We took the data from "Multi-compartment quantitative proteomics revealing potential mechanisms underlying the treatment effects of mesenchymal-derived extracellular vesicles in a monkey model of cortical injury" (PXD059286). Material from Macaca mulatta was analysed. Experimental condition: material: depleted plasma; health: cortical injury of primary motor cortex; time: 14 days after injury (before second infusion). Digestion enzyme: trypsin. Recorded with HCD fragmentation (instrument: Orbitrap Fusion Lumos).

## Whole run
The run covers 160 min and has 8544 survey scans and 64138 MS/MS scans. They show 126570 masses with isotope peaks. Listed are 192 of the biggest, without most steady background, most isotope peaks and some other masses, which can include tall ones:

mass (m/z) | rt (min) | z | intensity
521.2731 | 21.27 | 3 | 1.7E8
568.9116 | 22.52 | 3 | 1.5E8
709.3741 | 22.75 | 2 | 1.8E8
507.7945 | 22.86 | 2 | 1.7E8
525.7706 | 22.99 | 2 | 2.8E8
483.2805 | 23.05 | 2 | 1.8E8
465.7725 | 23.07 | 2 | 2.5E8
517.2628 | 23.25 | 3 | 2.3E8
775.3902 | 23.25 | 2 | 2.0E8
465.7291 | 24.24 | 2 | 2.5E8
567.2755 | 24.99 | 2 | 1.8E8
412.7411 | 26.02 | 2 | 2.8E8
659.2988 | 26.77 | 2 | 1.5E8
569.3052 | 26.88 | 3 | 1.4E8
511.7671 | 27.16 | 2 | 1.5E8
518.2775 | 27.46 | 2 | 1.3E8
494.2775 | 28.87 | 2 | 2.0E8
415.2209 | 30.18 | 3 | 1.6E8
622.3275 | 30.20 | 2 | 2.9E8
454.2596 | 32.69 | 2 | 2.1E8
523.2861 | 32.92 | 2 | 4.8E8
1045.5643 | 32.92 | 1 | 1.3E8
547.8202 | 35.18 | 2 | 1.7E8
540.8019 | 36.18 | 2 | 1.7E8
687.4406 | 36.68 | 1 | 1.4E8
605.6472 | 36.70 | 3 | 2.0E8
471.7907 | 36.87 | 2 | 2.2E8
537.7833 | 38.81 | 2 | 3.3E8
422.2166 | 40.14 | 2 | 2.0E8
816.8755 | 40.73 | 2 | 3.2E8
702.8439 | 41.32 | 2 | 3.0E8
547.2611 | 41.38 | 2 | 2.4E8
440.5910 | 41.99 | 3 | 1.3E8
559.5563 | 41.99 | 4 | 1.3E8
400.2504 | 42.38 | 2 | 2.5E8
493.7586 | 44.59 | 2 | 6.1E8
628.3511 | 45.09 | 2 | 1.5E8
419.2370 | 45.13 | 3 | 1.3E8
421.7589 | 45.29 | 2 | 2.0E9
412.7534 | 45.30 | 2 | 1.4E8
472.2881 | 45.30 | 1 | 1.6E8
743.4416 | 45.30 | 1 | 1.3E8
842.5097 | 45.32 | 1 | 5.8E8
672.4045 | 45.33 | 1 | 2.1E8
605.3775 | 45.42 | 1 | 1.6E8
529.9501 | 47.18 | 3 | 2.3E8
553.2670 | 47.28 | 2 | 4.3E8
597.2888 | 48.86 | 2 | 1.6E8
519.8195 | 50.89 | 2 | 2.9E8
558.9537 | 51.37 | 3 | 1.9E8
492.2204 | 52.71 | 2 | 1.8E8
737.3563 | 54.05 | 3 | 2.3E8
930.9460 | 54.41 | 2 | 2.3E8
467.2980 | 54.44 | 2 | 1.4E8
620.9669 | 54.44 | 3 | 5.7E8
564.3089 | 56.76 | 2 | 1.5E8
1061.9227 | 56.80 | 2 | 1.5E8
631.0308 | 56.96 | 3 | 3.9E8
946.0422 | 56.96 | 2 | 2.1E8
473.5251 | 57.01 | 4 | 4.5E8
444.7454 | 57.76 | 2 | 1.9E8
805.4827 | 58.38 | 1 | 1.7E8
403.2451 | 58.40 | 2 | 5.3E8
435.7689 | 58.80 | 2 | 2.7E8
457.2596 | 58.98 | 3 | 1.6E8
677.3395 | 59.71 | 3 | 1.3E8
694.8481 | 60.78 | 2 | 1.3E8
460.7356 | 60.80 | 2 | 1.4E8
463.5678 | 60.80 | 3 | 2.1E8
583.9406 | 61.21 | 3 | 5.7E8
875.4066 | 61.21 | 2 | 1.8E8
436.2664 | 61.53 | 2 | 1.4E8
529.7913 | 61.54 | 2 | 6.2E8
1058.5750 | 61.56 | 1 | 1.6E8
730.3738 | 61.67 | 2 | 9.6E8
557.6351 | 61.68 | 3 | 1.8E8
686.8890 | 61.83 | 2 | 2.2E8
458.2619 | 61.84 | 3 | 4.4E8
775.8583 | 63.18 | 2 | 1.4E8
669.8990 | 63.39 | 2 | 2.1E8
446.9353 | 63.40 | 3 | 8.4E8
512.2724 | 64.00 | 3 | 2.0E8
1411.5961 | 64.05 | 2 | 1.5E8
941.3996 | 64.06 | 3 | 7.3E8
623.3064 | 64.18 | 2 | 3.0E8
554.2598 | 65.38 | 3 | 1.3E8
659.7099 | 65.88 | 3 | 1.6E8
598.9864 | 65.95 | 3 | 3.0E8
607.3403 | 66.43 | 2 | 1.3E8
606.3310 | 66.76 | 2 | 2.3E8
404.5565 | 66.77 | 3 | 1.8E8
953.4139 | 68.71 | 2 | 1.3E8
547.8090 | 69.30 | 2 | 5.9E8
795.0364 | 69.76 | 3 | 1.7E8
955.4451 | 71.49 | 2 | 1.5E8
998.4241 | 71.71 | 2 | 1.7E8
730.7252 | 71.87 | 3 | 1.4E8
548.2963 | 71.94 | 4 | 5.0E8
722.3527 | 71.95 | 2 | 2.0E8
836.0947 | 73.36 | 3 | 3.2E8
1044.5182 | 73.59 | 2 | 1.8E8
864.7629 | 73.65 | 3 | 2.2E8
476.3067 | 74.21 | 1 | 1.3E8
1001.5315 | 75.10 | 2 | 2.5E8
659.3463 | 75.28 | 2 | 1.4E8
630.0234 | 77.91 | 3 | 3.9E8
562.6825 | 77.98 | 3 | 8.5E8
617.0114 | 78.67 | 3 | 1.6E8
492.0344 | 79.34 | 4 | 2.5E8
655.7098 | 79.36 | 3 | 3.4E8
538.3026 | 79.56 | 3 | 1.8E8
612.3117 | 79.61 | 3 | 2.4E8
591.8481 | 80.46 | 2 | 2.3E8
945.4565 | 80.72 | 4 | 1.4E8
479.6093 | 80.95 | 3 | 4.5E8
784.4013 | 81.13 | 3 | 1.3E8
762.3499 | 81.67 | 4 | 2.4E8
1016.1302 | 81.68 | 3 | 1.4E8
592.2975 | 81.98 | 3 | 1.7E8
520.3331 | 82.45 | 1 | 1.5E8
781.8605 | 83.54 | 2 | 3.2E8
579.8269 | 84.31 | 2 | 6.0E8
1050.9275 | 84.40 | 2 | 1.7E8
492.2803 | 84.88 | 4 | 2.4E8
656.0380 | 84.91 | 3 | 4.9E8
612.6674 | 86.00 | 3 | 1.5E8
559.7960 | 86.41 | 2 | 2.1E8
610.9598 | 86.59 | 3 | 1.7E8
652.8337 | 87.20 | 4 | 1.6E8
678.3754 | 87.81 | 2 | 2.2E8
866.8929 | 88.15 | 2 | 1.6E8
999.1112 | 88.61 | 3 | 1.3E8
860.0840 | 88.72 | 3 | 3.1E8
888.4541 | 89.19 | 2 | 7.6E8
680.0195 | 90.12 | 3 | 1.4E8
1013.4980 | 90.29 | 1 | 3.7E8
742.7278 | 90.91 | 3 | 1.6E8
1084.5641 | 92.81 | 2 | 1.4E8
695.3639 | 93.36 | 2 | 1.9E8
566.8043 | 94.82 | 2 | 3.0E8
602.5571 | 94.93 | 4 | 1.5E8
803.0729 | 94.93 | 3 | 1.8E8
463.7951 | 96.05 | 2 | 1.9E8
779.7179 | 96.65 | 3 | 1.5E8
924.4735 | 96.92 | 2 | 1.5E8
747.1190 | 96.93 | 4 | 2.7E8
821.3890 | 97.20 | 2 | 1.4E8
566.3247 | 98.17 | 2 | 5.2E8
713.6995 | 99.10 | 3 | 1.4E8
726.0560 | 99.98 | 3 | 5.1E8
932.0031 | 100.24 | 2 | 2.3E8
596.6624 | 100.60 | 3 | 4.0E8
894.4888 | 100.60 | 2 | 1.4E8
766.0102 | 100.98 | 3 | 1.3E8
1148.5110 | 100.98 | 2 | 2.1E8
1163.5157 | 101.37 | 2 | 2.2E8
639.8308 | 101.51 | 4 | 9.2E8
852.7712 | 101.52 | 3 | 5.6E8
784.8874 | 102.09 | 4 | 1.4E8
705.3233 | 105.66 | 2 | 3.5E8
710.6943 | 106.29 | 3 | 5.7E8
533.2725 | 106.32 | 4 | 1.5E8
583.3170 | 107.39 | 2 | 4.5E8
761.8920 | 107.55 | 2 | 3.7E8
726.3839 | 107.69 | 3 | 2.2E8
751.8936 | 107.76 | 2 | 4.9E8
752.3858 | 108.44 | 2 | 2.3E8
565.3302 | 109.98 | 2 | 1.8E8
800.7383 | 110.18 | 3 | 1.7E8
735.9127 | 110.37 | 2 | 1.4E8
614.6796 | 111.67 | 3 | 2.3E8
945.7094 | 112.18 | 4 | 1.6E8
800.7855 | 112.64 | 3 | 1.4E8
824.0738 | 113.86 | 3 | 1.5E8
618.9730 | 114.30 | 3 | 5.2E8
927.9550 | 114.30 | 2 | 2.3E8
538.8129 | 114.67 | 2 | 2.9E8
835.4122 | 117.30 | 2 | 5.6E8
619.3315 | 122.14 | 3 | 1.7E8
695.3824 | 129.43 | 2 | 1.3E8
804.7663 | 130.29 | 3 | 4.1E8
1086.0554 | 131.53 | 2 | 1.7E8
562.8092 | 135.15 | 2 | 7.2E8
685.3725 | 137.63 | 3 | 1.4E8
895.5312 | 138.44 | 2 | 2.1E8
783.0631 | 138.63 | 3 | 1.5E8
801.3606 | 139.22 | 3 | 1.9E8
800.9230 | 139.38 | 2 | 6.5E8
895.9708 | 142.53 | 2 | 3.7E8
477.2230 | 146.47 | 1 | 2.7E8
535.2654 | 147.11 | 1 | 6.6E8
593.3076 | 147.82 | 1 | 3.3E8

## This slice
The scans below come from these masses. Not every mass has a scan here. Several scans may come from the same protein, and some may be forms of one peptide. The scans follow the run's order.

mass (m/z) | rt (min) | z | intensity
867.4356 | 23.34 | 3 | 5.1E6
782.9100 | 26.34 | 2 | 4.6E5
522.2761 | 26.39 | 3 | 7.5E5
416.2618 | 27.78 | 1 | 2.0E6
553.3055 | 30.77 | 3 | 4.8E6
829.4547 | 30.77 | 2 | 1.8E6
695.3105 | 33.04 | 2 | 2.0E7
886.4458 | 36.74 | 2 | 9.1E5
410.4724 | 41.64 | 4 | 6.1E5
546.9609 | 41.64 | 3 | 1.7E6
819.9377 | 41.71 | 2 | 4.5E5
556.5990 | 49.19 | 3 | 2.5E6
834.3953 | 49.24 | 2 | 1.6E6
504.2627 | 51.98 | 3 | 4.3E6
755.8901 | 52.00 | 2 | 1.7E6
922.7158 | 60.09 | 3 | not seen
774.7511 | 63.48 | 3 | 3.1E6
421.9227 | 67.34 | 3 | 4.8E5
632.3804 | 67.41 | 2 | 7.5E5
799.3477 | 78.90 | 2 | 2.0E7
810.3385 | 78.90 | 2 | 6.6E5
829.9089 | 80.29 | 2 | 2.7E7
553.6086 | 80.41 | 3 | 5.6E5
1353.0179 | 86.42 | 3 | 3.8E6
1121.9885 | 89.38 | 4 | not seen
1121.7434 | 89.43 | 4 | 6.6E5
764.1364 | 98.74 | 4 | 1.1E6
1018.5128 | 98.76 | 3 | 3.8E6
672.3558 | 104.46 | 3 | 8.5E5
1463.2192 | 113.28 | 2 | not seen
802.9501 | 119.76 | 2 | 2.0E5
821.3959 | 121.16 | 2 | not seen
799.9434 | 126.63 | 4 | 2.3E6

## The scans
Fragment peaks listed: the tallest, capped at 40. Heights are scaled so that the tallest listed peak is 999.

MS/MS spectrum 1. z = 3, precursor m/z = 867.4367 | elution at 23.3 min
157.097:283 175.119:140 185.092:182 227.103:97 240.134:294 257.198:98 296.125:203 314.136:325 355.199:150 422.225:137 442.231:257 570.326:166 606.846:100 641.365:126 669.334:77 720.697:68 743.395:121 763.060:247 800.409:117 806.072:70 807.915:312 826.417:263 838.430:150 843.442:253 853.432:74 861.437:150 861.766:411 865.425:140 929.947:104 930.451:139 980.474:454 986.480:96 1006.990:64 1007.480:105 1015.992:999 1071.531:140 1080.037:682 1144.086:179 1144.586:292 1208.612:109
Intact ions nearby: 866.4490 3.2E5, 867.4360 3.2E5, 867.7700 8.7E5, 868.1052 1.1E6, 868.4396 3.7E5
Proposed peptide: FLNVIERHPVDISAIPEQRWK plus an iron(III) ion in place of three protons (+52.911 Da), site not determined
Probability: 40%
Alternatives: SPELQEKM(ox)AYLDQTLSPRPGAPR [5%]
Source protein: Lysine-specific demethylase 4B (KDM4B, F7E2F6), if the peptide is right
Matched peaks, assuming the first: 422.225 y6++, 570.326 b5-NH3, 826.417 y6-NH3, 843.442 y6, 861.437 prec-H2O+++, 861.766 prec-NH3+++, 1007.480 y16++

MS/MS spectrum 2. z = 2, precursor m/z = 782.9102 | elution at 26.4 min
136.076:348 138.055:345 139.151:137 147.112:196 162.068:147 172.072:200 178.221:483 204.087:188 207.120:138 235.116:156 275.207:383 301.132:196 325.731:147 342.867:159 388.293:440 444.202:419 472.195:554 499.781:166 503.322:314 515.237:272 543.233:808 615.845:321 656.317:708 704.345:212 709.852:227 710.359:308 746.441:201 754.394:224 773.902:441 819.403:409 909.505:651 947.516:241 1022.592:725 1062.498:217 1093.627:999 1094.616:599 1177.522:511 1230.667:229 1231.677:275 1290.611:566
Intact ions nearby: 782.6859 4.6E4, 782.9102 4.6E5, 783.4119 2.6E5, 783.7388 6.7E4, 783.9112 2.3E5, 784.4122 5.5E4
Proposed peptide: GNYHAIYKDDLKK
Probability: 99%
Source protein: Protein S100 (S100A8, F6QJD8)
Matched peaks: 136.076 immonium Y, 147.112 y1, 172.072 b2, 275.207 y2, 301.132 int. YH, 388.293 y3, 444.202 a4, 472.195 b4, 503.322 y4, 515.237 a5, 543.233 b5, 615.845 y10++, 656.317 b6, 709.852 b12++, 710.359 b12++ isotope, 746.441 y6, 754.394 y12++, 773.902 prec-H2O++, 909.505 y7, 1022.592 y8, 1062.498 b9, 1093.627 y9, 1177.522 b10, 1230.667 y10, 1231.677 y10 isotope, 1290.611 b11

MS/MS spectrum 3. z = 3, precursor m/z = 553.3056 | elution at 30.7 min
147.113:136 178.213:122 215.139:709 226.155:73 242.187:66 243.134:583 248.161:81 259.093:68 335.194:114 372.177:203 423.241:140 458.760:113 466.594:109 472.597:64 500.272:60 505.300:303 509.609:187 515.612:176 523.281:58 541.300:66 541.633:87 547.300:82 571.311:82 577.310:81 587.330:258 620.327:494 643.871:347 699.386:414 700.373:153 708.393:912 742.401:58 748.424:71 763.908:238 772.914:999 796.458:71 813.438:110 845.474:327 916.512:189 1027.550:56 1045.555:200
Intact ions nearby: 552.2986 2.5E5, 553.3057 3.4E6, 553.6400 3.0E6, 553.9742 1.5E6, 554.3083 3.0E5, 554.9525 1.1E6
Proposed peptide: LEEVGGASLAQLEITK
Probability: 90%
Source protein: Myosin heavy chain 15 (EGK_11263, G7MK41)
Matched peaks: 147.113 y1, 215.139 a2, 243.134 b2, 248.161 y2, 259.093 int. EE, 372.177 b3, 472.597 y14+++, 515.612 y15+++, 547.300 prec-H2O+++, 643.871 y13++, 699.386 y14-H2O++, 708.393 y14++, 763.908 y15-H2O++, 772.914 y15++

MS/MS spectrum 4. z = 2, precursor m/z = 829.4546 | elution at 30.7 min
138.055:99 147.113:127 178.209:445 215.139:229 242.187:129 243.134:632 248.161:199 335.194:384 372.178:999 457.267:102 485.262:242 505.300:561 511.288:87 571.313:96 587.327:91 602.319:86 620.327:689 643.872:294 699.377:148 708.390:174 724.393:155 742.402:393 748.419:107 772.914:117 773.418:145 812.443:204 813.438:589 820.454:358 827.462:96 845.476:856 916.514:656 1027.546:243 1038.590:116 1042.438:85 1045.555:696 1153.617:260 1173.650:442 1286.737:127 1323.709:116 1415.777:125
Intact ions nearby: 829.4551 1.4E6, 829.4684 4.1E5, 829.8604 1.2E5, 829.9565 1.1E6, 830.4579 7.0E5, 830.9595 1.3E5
Same neutral mass as scan 3, in a different charge state and at about the same time. Shared peaks include that scan's b2, b3, y1, y2, y13++, y14++ and y15++.
Proposed peptide: LEEVGGASLAQLEITK
Probability: 90%
Source protein: Myosin heavy chain 15 (EGK_11263, G7MK41)
Matched peaks: 147.113 y1, 215.139 a2, 243.134 b2, 248.161 y2, 372.178 b3, 457.267 int. LEIT, 643.872 y13++, 708.390 y14++, 772.914 y15++, 773.418 y15++ isotope, 820.454 prec-H2O++, 1286.737 y13, 1415.777 y14

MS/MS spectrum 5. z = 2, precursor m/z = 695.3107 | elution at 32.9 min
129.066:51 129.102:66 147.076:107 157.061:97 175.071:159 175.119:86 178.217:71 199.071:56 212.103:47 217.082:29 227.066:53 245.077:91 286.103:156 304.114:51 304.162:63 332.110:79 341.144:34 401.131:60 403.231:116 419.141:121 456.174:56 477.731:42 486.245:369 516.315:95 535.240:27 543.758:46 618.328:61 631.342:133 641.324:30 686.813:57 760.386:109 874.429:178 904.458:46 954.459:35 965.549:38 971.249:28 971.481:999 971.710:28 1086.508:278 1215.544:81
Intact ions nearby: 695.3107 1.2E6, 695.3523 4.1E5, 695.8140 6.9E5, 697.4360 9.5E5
Proposed peptide: SSEDPNEDIVER
Probability: 99%
Source protein: Joining chain of multimeric IgA and IgM (JCHAIN, A0A5F7ZI29)
Matched peaks: 147.076 a2, 157.061 b2-H2O, 175.071 b2, 175.119 y1, 199.071 int. SE-H2O, 212.103 int. PN, 217.082 int. SE, 227.066 int. ED-H2O, 245.077 int. ED, 286.103 b3-H2O, 304.114 b3, 304.162 y2, 332.110 int. SED, 341.144 int. PNE, 401.131 b4-H2O, 403.231 y3, 419.141 b4, 456.174 int. EDPN, 477.731 y8-NH3++, 486.245 y8++, 516.315 y4, 535.240 y9-NH3++, 543.758 y9++, 631.342 y5, 760.386 y6, 874.429 y7, 954.459 y8-NH3, 971.481 y8, 1086.508 y9, 1215.544 y10

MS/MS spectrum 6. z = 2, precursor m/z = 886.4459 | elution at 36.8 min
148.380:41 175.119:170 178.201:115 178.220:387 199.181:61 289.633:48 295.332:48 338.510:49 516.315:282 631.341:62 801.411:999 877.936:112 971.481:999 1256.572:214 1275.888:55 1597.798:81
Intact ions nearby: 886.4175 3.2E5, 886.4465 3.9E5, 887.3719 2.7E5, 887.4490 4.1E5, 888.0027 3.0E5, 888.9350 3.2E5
Relative to scan 5, the neutral mass is about 382.27 Da heavier. Recurring here: scan 5's y1, y4, y5 and y8. Shifted by that mass: scan 5's b4 to 801.411 (b7 here).
Proposed peptide: IIRSSEDPNEDIVER
Probability: 90%
Source protein: Joining chain of multimeric IgA and IgM (JCHAIN, A0A5F7ZI29)
Matched peaks: 175.119 y1, 199.181 a2, 516.315 y4, 631.341 y5, 801.411 b7, 877.936 prec-NH3++, 971.481 y8, 1256.572 b11

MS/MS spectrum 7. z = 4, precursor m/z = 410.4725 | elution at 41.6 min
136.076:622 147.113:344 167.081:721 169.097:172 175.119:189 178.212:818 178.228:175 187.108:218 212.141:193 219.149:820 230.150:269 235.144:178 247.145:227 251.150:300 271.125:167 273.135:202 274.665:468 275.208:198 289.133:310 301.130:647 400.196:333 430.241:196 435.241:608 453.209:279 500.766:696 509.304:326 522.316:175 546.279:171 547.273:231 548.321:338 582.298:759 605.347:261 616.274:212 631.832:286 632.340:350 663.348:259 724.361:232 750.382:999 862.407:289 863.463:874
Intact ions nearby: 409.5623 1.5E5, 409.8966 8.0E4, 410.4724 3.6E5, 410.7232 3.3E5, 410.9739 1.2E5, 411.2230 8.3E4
Proposed peptide: TKFVYHLSDLC(cam)KK
Probability: 99%
Source protein: Joining chain of multimeric IgA and IgM (JCHAIN, A0A5F7ZI29)
Matched peaks: 136.076 immonium Y, 147.113 y1, 212.141 b2-H2O, 219.149 int. FV-CO, 230.150 b2, 247.145 int. FV, 251.150 int. HL, 273.135 int. YH-CO, 274.665 y4++, 275.208 y2, 289.133 int. C(cam)K, 301.130 int. YH, 400.196 int. VYH, 435.241 y3, 453.209 int. HLSD, 500.766 y8++, 546.279 b9++, 548.321 y4, 582.298 y9++, 631.832 y10++, 632.340 y10++ isotope, 663.348 y5, 750.382 y6, 863.463 y7

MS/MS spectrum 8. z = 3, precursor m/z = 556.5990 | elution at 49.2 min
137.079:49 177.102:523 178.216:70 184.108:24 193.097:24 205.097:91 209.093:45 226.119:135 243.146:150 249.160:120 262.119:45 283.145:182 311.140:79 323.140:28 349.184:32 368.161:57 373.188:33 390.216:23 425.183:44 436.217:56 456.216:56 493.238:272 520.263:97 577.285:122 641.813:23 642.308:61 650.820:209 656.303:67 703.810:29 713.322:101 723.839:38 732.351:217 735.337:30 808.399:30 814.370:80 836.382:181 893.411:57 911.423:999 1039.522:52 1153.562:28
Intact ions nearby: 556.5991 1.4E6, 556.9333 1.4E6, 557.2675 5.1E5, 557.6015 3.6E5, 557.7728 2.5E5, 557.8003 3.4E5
Proposed peptide: GFYFNKPTGYGSSSR
Probability: 99%
Source protein: Insulin-like growth factor 1 (IGF1, F6VZY3)
Matched peaks: 177.102 a2, 205.097 b2, 243.146 int. NK, 262.119 int. FN, 283.145 int. FY-CO, 311.140 int. FY, 349.184 y3, 368.161 b3, 390.216 int. FNK, 425.183 int. YFN, 436.217 y4, 456.216 y9++, 493.238 y5, 520.263 y10++, 577.285 y11++, 641.813 y12-H2O++, 642.308 y12-NH3++, 650.820 y12++, 656.303 y6, 713.322 y7, 723.839 y13-NH3++, 732.351 y13++, 814.370 y8, 893.411 y9-H2O, 911.423 y9, 1039.522 y10, 1153.562 y11

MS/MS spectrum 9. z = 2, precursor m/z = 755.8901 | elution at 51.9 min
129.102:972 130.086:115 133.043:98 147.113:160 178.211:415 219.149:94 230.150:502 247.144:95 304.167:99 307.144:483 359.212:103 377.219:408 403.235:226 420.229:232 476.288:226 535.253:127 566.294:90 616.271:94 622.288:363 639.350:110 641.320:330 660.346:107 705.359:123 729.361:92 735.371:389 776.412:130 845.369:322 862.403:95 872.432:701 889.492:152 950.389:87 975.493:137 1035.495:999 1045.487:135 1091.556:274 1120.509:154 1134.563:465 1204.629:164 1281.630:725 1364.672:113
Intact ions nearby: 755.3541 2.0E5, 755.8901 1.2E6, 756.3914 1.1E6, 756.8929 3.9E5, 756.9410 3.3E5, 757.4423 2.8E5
Relative to scan 7, this peptide measures about 128.10 Da lighter. Shared peaks include scan 7's b2 and y1. Shifted by that mass: that scan's y3 to 307.144 (y2 here), y4 to 420.229 (y3 here), y5 to 535.253 (y4 here), y6 to 622.288 (y5 here), y7 to 735.371 (y6 here).
Proposed peptide: TKFVYHLSDLC(cam)K
Probability: 99%
Source protein: Joining chain of multimeric IgA and IgM (JCHAIN, A0A5F7ZI29)
Matched peaks: 129.102 y1-H2O, 130.086 y1-NH3, 133.043 immonium C(cam), 147.113 y1, 219.149 int. FV-CO, 230.150 b2, 247.144 int. FV, 307.144 y2, 359.212 b3-H2O, 377.219 b3, 420.229 y3, 476.288 b4, 535.253 y4, 622.288 y5, 639.350 b5, 641.320 y10++, 735.371 y6, 776.412 b6, 872.432 y7, 889.492 b7, 1035.495 y8, 1091.556 b9, 1134.563 y9, 1204.629 b10, 1281.630 y10, 1364.672 b11

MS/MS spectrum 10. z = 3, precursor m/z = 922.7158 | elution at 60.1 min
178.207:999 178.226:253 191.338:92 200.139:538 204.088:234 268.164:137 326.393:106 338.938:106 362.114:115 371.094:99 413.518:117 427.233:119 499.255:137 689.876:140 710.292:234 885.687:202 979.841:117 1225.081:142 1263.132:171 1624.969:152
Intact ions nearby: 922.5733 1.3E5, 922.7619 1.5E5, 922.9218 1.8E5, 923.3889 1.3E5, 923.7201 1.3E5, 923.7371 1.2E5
Proposed peptide: no peptide assigned

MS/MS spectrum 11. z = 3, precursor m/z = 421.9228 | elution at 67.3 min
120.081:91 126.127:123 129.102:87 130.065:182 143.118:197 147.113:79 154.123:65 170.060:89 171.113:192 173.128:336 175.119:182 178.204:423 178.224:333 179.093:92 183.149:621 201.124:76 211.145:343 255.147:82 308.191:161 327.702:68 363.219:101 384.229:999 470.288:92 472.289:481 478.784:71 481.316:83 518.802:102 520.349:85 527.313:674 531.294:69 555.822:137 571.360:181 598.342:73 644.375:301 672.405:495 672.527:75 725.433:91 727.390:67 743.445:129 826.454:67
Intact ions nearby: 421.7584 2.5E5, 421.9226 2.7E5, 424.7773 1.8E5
Proposed peptide: LPPIVRGGAIDR
Probability: 90%
Source protein: Spermine synthase (SMS, H9FYS7)
Matched peaks: 175.119 y1, 183.149 a2, 211.145 b2, 384.229 y11+++, 478.784 y9++, 518.802 y10-NH3++, 520.349 b5, 527.313 y10++, 531.294 y5, 727.390 y7-NH3, 826.454 y8-NH3

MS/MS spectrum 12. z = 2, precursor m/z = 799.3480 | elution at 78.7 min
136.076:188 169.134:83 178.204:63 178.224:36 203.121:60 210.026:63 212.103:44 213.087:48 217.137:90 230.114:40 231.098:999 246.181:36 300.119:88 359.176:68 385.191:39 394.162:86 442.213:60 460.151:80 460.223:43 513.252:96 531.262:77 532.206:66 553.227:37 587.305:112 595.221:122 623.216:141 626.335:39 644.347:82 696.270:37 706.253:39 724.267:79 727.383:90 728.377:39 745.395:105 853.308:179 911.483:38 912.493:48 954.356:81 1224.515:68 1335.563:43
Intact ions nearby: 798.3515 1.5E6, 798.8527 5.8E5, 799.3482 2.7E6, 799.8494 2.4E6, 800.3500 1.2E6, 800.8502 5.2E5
Proposed peptide: MVQTALTPDSC(cam)YPD
Probability: 99%
Source protein: Joining chain of multimeric IgA and IgM (JCHAIN, A0A5F7ZI29)
Matched peaks: 136.076 immonium Y, 203.121 a2, 212.103 int. QT-H2O, 213.087 y2-H2O, 230.114 int. QT, 231.098 y2, 300.119 int. PDS, 359.176 b3, 394.162 y3, 442.213 b4-H2O, 460.151 int. PDSC(cam), 460.223 b4, 513.252 b5-H2O, 531.262 b5, 623.216 y5-H2O, 626.335 b6-H2O, 644.347 b6, 727.383 b7-H2O, 745.395 b7, 853.308 y7, 954.356 y8

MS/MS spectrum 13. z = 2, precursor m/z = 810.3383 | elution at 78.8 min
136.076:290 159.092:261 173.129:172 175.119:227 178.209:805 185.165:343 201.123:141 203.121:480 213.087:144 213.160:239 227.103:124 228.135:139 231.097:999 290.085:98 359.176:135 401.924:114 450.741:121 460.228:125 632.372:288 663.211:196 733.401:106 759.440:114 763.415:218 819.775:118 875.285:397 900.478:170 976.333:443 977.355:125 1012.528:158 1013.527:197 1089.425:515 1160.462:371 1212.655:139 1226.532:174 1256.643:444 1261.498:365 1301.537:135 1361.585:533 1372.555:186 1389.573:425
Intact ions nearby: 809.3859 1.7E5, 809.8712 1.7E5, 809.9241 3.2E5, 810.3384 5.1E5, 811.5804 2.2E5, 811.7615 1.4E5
Relative to scan 12, this peptide measures about 21.98 Da heavier. The peaks in common include scan 12's b3, b4 and y2. Moved by the same mass: scan 12's y7 to 875.285, y8 to 976.333.
Proposed peptide: MVQTALTPDSC(cam)YPD and a sodium ion in place of a proton (+21.982 Da), position not fixed by the fragments
Probability: 90%
Source protein: Joining chain of multimeric IgA and IgM (JCHAIN, A0A5F7ZI29)
Matched peaks: 136.076 immonium Y, 203.121 a2, 213.087 y2-H2O, 228.135 int. VQ, 231.097 y2, 359.176 b3, 460.228 b4, 875.285 y7, 976.333 y8, 1089.425 y9, 1160.462 y10, 1226.532 b11, 1261.498 y11, 1361.585 a12, 1372.555 b12-NH3, 1389.573 b12

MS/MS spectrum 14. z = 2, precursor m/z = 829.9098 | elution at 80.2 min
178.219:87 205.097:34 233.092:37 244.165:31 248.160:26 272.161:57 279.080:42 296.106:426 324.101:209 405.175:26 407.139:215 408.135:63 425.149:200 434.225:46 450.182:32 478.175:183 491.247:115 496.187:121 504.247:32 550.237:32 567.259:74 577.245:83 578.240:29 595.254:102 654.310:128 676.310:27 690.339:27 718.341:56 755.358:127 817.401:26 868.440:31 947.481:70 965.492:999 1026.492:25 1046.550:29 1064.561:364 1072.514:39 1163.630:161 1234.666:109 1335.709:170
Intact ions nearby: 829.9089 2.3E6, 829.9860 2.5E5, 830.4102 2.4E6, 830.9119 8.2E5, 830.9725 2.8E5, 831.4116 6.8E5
Proposed peptide: C(cam)YTAVVPLTYGGETK
Probability: 99%
Source protein: Joining chain of multimeric IgA and IgM (JCHAIN, A0A5F7ZI29)
Matched peaks: 248.160 y2, 272.161 int. TAV, 296.106 a2, 324.101 b2, 407.139 b3-H2O, 425.149 b3, 434.225 y4, 478.175 b4-H2O, 491.247 y5, 496.187 b4, 567.259 a5, 577.245 b5-H2O, 595.254 b5, 654.310 y6, 676.310 b6-H2O, 755.358 y7, 868.440 y8, 947.481 y9-H2O, 965.492 y9, 1046.550 y10-H2O, 1064.561 y10, 1163.630 y11, 1234.666 y12, 1335.709 y13

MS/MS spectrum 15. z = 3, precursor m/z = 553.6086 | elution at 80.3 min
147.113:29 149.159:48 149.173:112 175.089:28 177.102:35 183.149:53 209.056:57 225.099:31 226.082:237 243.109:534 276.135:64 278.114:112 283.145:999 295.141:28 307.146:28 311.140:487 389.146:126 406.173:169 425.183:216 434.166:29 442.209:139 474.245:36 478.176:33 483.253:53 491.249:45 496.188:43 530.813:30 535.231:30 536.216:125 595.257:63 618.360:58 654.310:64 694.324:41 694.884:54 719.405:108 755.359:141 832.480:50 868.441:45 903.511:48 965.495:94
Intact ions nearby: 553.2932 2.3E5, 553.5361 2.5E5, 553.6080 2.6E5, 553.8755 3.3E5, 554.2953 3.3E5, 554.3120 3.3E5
The same neutral mass as scan 14, in a different charge state and at about the same time. Recurring here: scan 14's b4, b5, y5, y6, y7, y8 and y9.
Proposed peptide: C(cam)YTAVVPLTYGGETK
Probability: 90%
Source protein: Joining chain of multimeric IgA and IgM (JCHAIN, A0A5F7ZI29)
Matched peaks: 147.113 y1, 474.245 y9-H2O++, 478.176 b4-H2O, 483.253 y9++, 491.249 y5, 496.188 b4, 595.257 b5, 654.310 y6, 694.324 b6, 755.359 y7, 868.441 y8, 965.495 y9

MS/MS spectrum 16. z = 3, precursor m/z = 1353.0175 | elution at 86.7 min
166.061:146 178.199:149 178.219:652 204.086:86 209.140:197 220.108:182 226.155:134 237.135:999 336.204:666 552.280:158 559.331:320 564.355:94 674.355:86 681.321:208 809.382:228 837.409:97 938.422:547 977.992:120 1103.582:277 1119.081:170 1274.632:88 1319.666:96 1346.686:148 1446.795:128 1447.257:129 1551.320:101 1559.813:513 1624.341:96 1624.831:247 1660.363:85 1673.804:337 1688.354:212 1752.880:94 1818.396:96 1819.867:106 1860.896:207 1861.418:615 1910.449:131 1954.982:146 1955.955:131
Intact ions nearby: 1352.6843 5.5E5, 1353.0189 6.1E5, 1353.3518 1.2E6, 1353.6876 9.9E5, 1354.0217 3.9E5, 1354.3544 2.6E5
Proposed peptide: VHVSEEGAEPEAMLQVLGPKPALPAGTEDTAKEDAANRK with an M+1 precursor
Probability: 90%
Source protein: Gelsolin (GSN, F7HP21)
Matched peaks: 209.140 a2, 226.155 int. PK, 237.135 b2, 336.204 b3, 552.280 b5, 559.331 y5, 674.355 y6, 681.321 b6, 809.382 b8, 837.409 y16++, 938.422 b9, 977.992 y19++, 1103.582 y10, 1119.081 y22++, 1319.666 y38+++, 1346.686 prec-H2O+++, 1446.795 y28++, 1551.320 y30-NH3++, 1559.813 y30++, 1624.341 y31++, 1624.831 y31++ isotope, 1673.804 y16, 1688.354 y33++, 1752.880 y34++, 1819.867 b17, 1860.896 y36++, 1910.449 y37++, 1954.982 y19, 1955.955 b19-H2O

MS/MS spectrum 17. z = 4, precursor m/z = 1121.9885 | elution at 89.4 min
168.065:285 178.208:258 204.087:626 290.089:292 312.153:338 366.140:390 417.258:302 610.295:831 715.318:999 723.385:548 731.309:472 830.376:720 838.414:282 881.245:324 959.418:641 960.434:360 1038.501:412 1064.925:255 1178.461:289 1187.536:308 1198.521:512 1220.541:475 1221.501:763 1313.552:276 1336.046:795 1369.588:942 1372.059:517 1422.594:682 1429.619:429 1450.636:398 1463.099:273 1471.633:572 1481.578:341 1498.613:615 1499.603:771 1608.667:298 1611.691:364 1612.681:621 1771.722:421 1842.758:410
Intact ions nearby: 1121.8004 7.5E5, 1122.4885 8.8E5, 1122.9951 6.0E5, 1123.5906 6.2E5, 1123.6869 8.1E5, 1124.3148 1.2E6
Proposed peptide: KC(cam)DPTEVELDNQIVTATQSN(deam)IC(cam)DEDSATETC(cam)YTYDRNK
Probability: 25%
Alternatives: KC(cam)DPTEVELDNQIVTATQ(deam)SNIC(cam)DEDSATETC(cam)YTYDRNK [15%]
Source protein: Joining chain of multimeric IgA and IgM (JCHAIN, A0A5F7ZI29), if the peptide is right
Matched peaks, assuming the first: 417.258 y3, 715.318 b12++, 731.309 b6, 830.376 b7, 959.418 b8, 1178.461 y19++, 1187.536 b10, 1220.541 y9, 1372.059 y23++, 1422.594 y24++, 1429.619 b12, 1450.636 y11, 1463.099 y25-H2O++

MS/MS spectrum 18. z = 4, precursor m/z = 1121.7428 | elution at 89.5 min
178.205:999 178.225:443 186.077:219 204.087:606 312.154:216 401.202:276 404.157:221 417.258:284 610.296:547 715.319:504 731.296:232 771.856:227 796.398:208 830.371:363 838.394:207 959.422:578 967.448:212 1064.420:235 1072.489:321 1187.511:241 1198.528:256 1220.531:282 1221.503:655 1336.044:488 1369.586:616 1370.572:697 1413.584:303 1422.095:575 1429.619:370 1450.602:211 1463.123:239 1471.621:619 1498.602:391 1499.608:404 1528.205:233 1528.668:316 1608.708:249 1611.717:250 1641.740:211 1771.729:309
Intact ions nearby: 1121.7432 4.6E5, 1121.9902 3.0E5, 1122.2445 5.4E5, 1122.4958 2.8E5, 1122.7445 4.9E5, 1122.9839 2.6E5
Proposed peptide: KC(cam)DPTEVELDNQIVTATQSNIC(cam)DEDSATETC(cam)YTYDRNK
Probability: 90%
Source protein: Joining chain of multimeric IgA and IgM (JCHAIN, A0A5F7ZI29)
Matched peaks: 404.157 b3, 417.258 y3, 715.319 b12++, 731.296 b6, 771.856 b13++, 796.398 y6, 830.371 b7, 959.422 b8, 1064.420 y17++, 1072.489 b9, 1187.511 b10, 1220.531 y9, 1221.503 y20++, 1336.044 y22++, 1413.584 y24-NH3++, 1422.095 y24++, 1429.619 b12, 1450.602 y11, 1463.123 y25-NH3++, 1471.621 y25++, 1608.708 y13

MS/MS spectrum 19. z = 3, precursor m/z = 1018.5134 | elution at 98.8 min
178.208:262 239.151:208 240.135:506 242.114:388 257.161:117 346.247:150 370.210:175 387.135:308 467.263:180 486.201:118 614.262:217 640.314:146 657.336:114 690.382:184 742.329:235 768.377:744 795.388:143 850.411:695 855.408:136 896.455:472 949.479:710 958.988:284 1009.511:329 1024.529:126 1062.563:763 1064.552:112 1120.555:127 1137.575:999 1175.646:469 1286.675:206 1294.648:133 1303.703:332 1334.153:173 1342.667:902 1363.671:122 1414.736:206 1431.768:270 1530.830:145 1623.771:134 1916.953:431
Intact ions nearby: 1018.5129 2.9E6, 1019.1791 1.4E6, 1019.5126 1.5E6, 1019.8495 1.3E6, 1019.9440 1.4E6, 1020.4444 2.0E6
Proposed peptide: (ac)-AQKPPAC(cam)TLQPEC(cam)VQQLLVC(cam)SQEAKK
Probability: 99%
Source protein: Cytidine deaminase (CDA, A0A5F8AKG9)
Matched peaks: 242.114 b2, 257.161 int. QK, 346.247 y3, 370.210 b3, 387.135 int. PEC(cam), 467.263 b4, 486.201 int. PEC(cam)V, 614.262 int. PEC(cam)VQ, 640.314 int. PPAC(cam)TL, 690.382 y6, 795.388 b7, 850.411 y7, 949.479 y8, 958.988 y16++, 1009.511 b9, 1062.563 y9, 1120.555 b10-NH3, 1137.575 b10, 1175.646 y10, 1286.675 y11-NH3, 1303.703 y11, 1334.153 y23-NH3++, 1342.667 y23++, 1363.671 b12, 1414.736 y12-NH3, 1431.768 y12, 1530.830 y13, 1916.953 y16

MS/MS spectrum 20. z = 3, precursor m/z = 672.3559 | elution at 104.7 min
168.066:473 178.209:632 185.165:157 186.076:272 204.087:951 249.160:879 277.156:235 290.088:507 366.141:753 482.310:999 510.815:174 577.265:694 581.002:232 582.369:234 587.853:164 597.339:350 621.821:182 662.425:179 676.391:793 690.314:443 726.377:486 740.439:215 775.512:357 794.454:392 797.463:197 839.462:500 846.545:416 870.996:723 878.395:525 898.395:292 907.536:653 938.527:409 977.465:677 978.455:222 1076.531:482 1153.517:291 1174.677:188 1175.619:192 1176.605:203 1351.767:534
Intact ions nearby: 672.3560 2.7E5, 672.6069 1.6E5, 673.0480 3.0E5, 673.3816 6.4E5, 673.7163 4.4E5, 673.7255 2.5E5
Proposed peptide: KYADGEVDVVVLEDPLPR with an M+1 precursor
Probability: 90%
Source protein: Amine oxidase (EGK_14339, G7MNG0)
Matched peaks: 482.310 y4, 597.339 y5, 726.377 y6, 839.462 y7, 878.395 b8, 938.527 y8, 977.465 b9, 1076.531 b10

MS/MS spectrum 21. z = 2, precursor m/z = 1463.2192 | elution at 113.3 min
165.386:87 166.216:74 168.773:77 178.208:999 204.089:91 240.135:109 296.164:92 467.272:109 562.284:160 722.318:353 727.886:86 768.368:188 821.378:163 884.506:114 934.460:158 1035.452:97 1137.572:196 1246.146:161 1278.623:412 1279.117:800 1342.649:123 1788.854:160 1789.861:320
Against scan 19, the neutral mass is about 128.09 Da lighter. Recurring here: that scan's b10. Shifted by that mass: scan 19's y6 to 562.284 (y5 here), y7 to 722.318 (y6 here), y8 to 821.378 (y7 here), y9 to 934.460 (y8 here), y16 to 1788.854 (y15 here).
Proposed peptide: (ac)-AQKPPAC(cam)TLQPEC(cam)VQQLLVC(cam)SQEAK
Probability: 75%
Alternatives: AQK(ac)PPAC(cam)TLQPEC(cam)VQQLLVC(cam)SQEAK [10%]
Source protein: Cytidine deaminase (CDA, A0A5F8AKG9)
Matched peaks, assuming the first: 562.284 y5, 722.318 y6, 821.378 y7, 934.460 y8, 1137.572 b10, 1278.623 y22++, 1279.117 y22++ isotope, 1342.649 y23++, 1788.854 y15, 1789.861 y15 isotope

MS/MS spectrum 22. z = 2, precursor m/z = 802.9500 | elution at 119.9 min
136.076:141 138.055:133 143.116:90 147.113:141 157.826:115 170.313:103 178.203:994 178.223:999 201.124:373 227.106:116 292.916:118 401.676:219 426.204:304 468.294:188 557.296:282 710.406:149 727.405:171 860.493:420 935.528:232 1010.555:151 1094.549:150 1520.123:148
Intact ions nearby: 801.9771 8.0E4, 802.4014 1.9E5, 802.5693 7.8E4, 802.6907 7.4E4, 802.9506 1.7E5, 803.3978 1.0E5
Proposed peptide: no confident match

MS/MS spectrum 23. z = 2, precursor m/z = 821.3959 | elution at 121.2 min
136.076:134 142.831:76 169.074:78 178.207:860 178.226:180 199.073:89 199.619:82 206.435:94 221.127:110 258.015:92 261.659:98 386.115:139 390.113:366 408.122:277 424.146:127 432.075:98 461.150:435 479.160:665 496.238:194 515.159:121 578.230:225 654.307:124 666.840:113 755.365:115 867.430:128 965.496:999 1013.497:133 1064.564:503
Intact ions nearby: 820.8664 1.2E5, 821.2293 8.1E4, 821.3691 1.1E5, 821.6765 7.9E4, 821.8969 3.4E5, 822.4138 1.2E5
Proposed peptide: C(pyrocam)YTAVVPLTYGGETK
Probability: 40%
Source protein: Joining chain of multimeric IgA and IgM (JCHAIN, A0A5F7ZI29), if the peptide is right
Matched peaks: 136.076 immonium Y, 390.113 b3-H2O, 408.122 b3, 461.150 b4-H2O, 479.160 b4, 578.230 b5, 654.307 y6, 755.365 y7, 965.496 y9, 1064.564 y10

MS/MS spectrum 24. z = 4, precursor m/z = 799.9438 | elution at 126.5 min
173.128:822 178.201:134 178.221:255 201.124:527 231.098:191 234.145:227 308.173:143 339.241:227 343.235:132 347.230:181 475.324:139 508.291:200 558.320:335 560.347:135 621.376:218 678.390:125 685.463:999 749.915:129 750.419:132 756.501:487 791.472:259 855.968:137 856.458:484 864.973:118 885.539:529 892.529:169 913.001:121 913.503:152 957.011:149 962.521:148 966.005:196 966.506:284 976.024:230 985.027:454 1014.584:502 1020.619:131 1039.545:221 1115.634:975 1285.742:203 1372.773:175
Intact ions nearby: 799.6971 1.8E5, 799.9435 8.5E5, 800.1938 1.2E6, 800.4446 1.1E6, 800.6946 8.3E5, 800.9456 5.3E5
Proposed peptide: none found

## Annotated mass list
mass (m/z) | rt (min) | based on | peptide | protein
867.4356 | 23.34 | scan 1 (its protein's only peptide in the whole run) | FLNVIERHPVDISAIPEQRWK with an iron(III) ion in place of three protons (+52.911 Da); the site is not settled (only a guess) | KDM4B, if the peptide is right (rests on one peptide)
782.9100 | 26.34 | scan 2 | GNYHAIYKDDLKK | S100A8
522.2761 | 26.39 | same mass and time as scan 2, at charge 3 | GNYHAIYKDDLKK | S100A8
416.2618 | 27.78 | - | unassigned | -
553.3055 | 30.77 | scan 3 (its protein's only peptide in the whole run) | LEEVGGASLAQLEITK | Myosin heavy chain 15 (G7MK41) (rests on one peptide)
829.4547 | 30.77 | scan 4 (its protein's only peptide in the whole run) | LEEVGGASLAQLEITK | Myosin heavy chain 15 (G7MK41) (rests on one peptide)
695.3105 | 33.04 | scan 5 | SSEDPNEDIVER | JCHAIN
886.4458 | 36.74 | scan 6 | IIRSSEDPNEDIVER | JCHAIN
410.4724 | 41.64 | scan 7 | TKFVYHLSDLC(cam)KK | JCHAIN
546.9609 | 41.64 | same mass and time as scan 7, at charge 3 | TKFVYHLSDLC(cam)KK | JCHAIN
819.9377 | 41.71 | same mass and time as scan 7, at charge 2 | TKFVYHLSDLC(cam)KK | JCHAIN
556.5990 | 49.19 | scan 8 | GFYFNKPTGYGSSSR | IGF1
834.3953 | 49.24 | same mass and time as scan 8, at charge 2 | GFYFNKPTGYGSSSR | IGF1
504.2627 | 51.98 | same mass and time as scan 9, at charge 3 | TKFVYHLSDLC(cam)K | JCHAIN
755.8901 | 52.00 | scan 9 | TKFVYHLSDLC(cam)K | JCHAIN
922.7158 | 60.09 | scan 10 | unassigned | -
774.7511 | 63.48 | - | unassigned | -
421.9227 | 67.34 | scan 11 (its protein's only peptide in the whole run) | LPPIVRGGAIDR | SMS (rests on one peptide)
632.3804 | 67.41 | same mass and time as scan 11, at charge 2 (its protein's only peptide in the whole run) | LPPIVRGGAIDR | SMS (rests on one peptide)
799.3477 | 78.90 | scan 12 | MVQTALTPDSC(cam)YPD | JCHAIN
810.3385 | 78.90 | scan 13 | MVQTALTPDSC(cam)YPD and a sodium ion in place of a proton (+21.982 Da), position not fixed by the fragments | JCHAIN
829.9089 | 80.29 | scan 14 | C(cam)YTAVVPLTYGGETK | JCHAIN
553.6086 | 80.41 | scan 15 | C(cam)YTAVVPLTYGGETK | JCHAIN
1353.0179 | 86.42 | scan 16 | VHVSEEGAEPEAMLQVLGPKPALPAGTEDTAKEDAANRK with an M+1 precursor | GSN
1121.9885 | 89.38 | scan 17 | KC(cam)DPTEVELDNQIVTATQSN(deam)IC(cam)DEDSATETC(cam)YTYDRNK (only a guess) | JCHAIN, if the peptide is right
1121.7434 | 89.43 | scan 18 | KC(cam)DPTEVELDNQIVTATQSNIC(cam)DEDSATETC(cam)YTYDRNK | JCHAIN
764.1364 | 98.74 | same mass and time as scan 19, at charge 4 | (ac)-AQKPPAC(cam)TLQPEC(cam)VQQLLVC(cam)SQEAKK | CDA
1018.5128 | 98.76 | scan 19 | (ac)-AQKPPAC(cam)TLQPEC(cam)VQQLLVC(cam)SQEAKK | CDA
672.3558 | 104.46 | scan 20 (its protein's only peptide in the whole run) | KYADGEVDVVVLEDPLPR with an M+1 precursor | Amine oxidase (G7MNG0) (rests on one peptide)
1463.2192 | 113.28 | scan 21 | (ac)-AQKPPAC(cam)TLQPEC(cam)VQQLLVC(cam)SQEAK (site uncertain) | CDA
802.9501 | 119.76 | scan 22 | unassigned | -
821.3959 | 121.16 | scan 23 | C(pyrocam)YTAVVPLTYGGETK (only a guess) | JCHAIN, if the peptide is right
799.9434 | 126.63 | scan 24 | unassigned | -

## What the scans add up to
- Scans 5, 6, 7, 9, 12, 13, 14, 15 and 18: 7 peptides of Joining chain of multimeric IgA and IgM (JCHAIN, A0A5F7ZI29). These scans cover residues 100-114 and 137-215 of its 215 residues. Scans 17 and 23 may belong here too.
- Scans 19 and 21: 2 peptides of Cytidine deaminase (CDA, A0A5F8AKG9). These scans cover residues 2-27 of its 182 residues.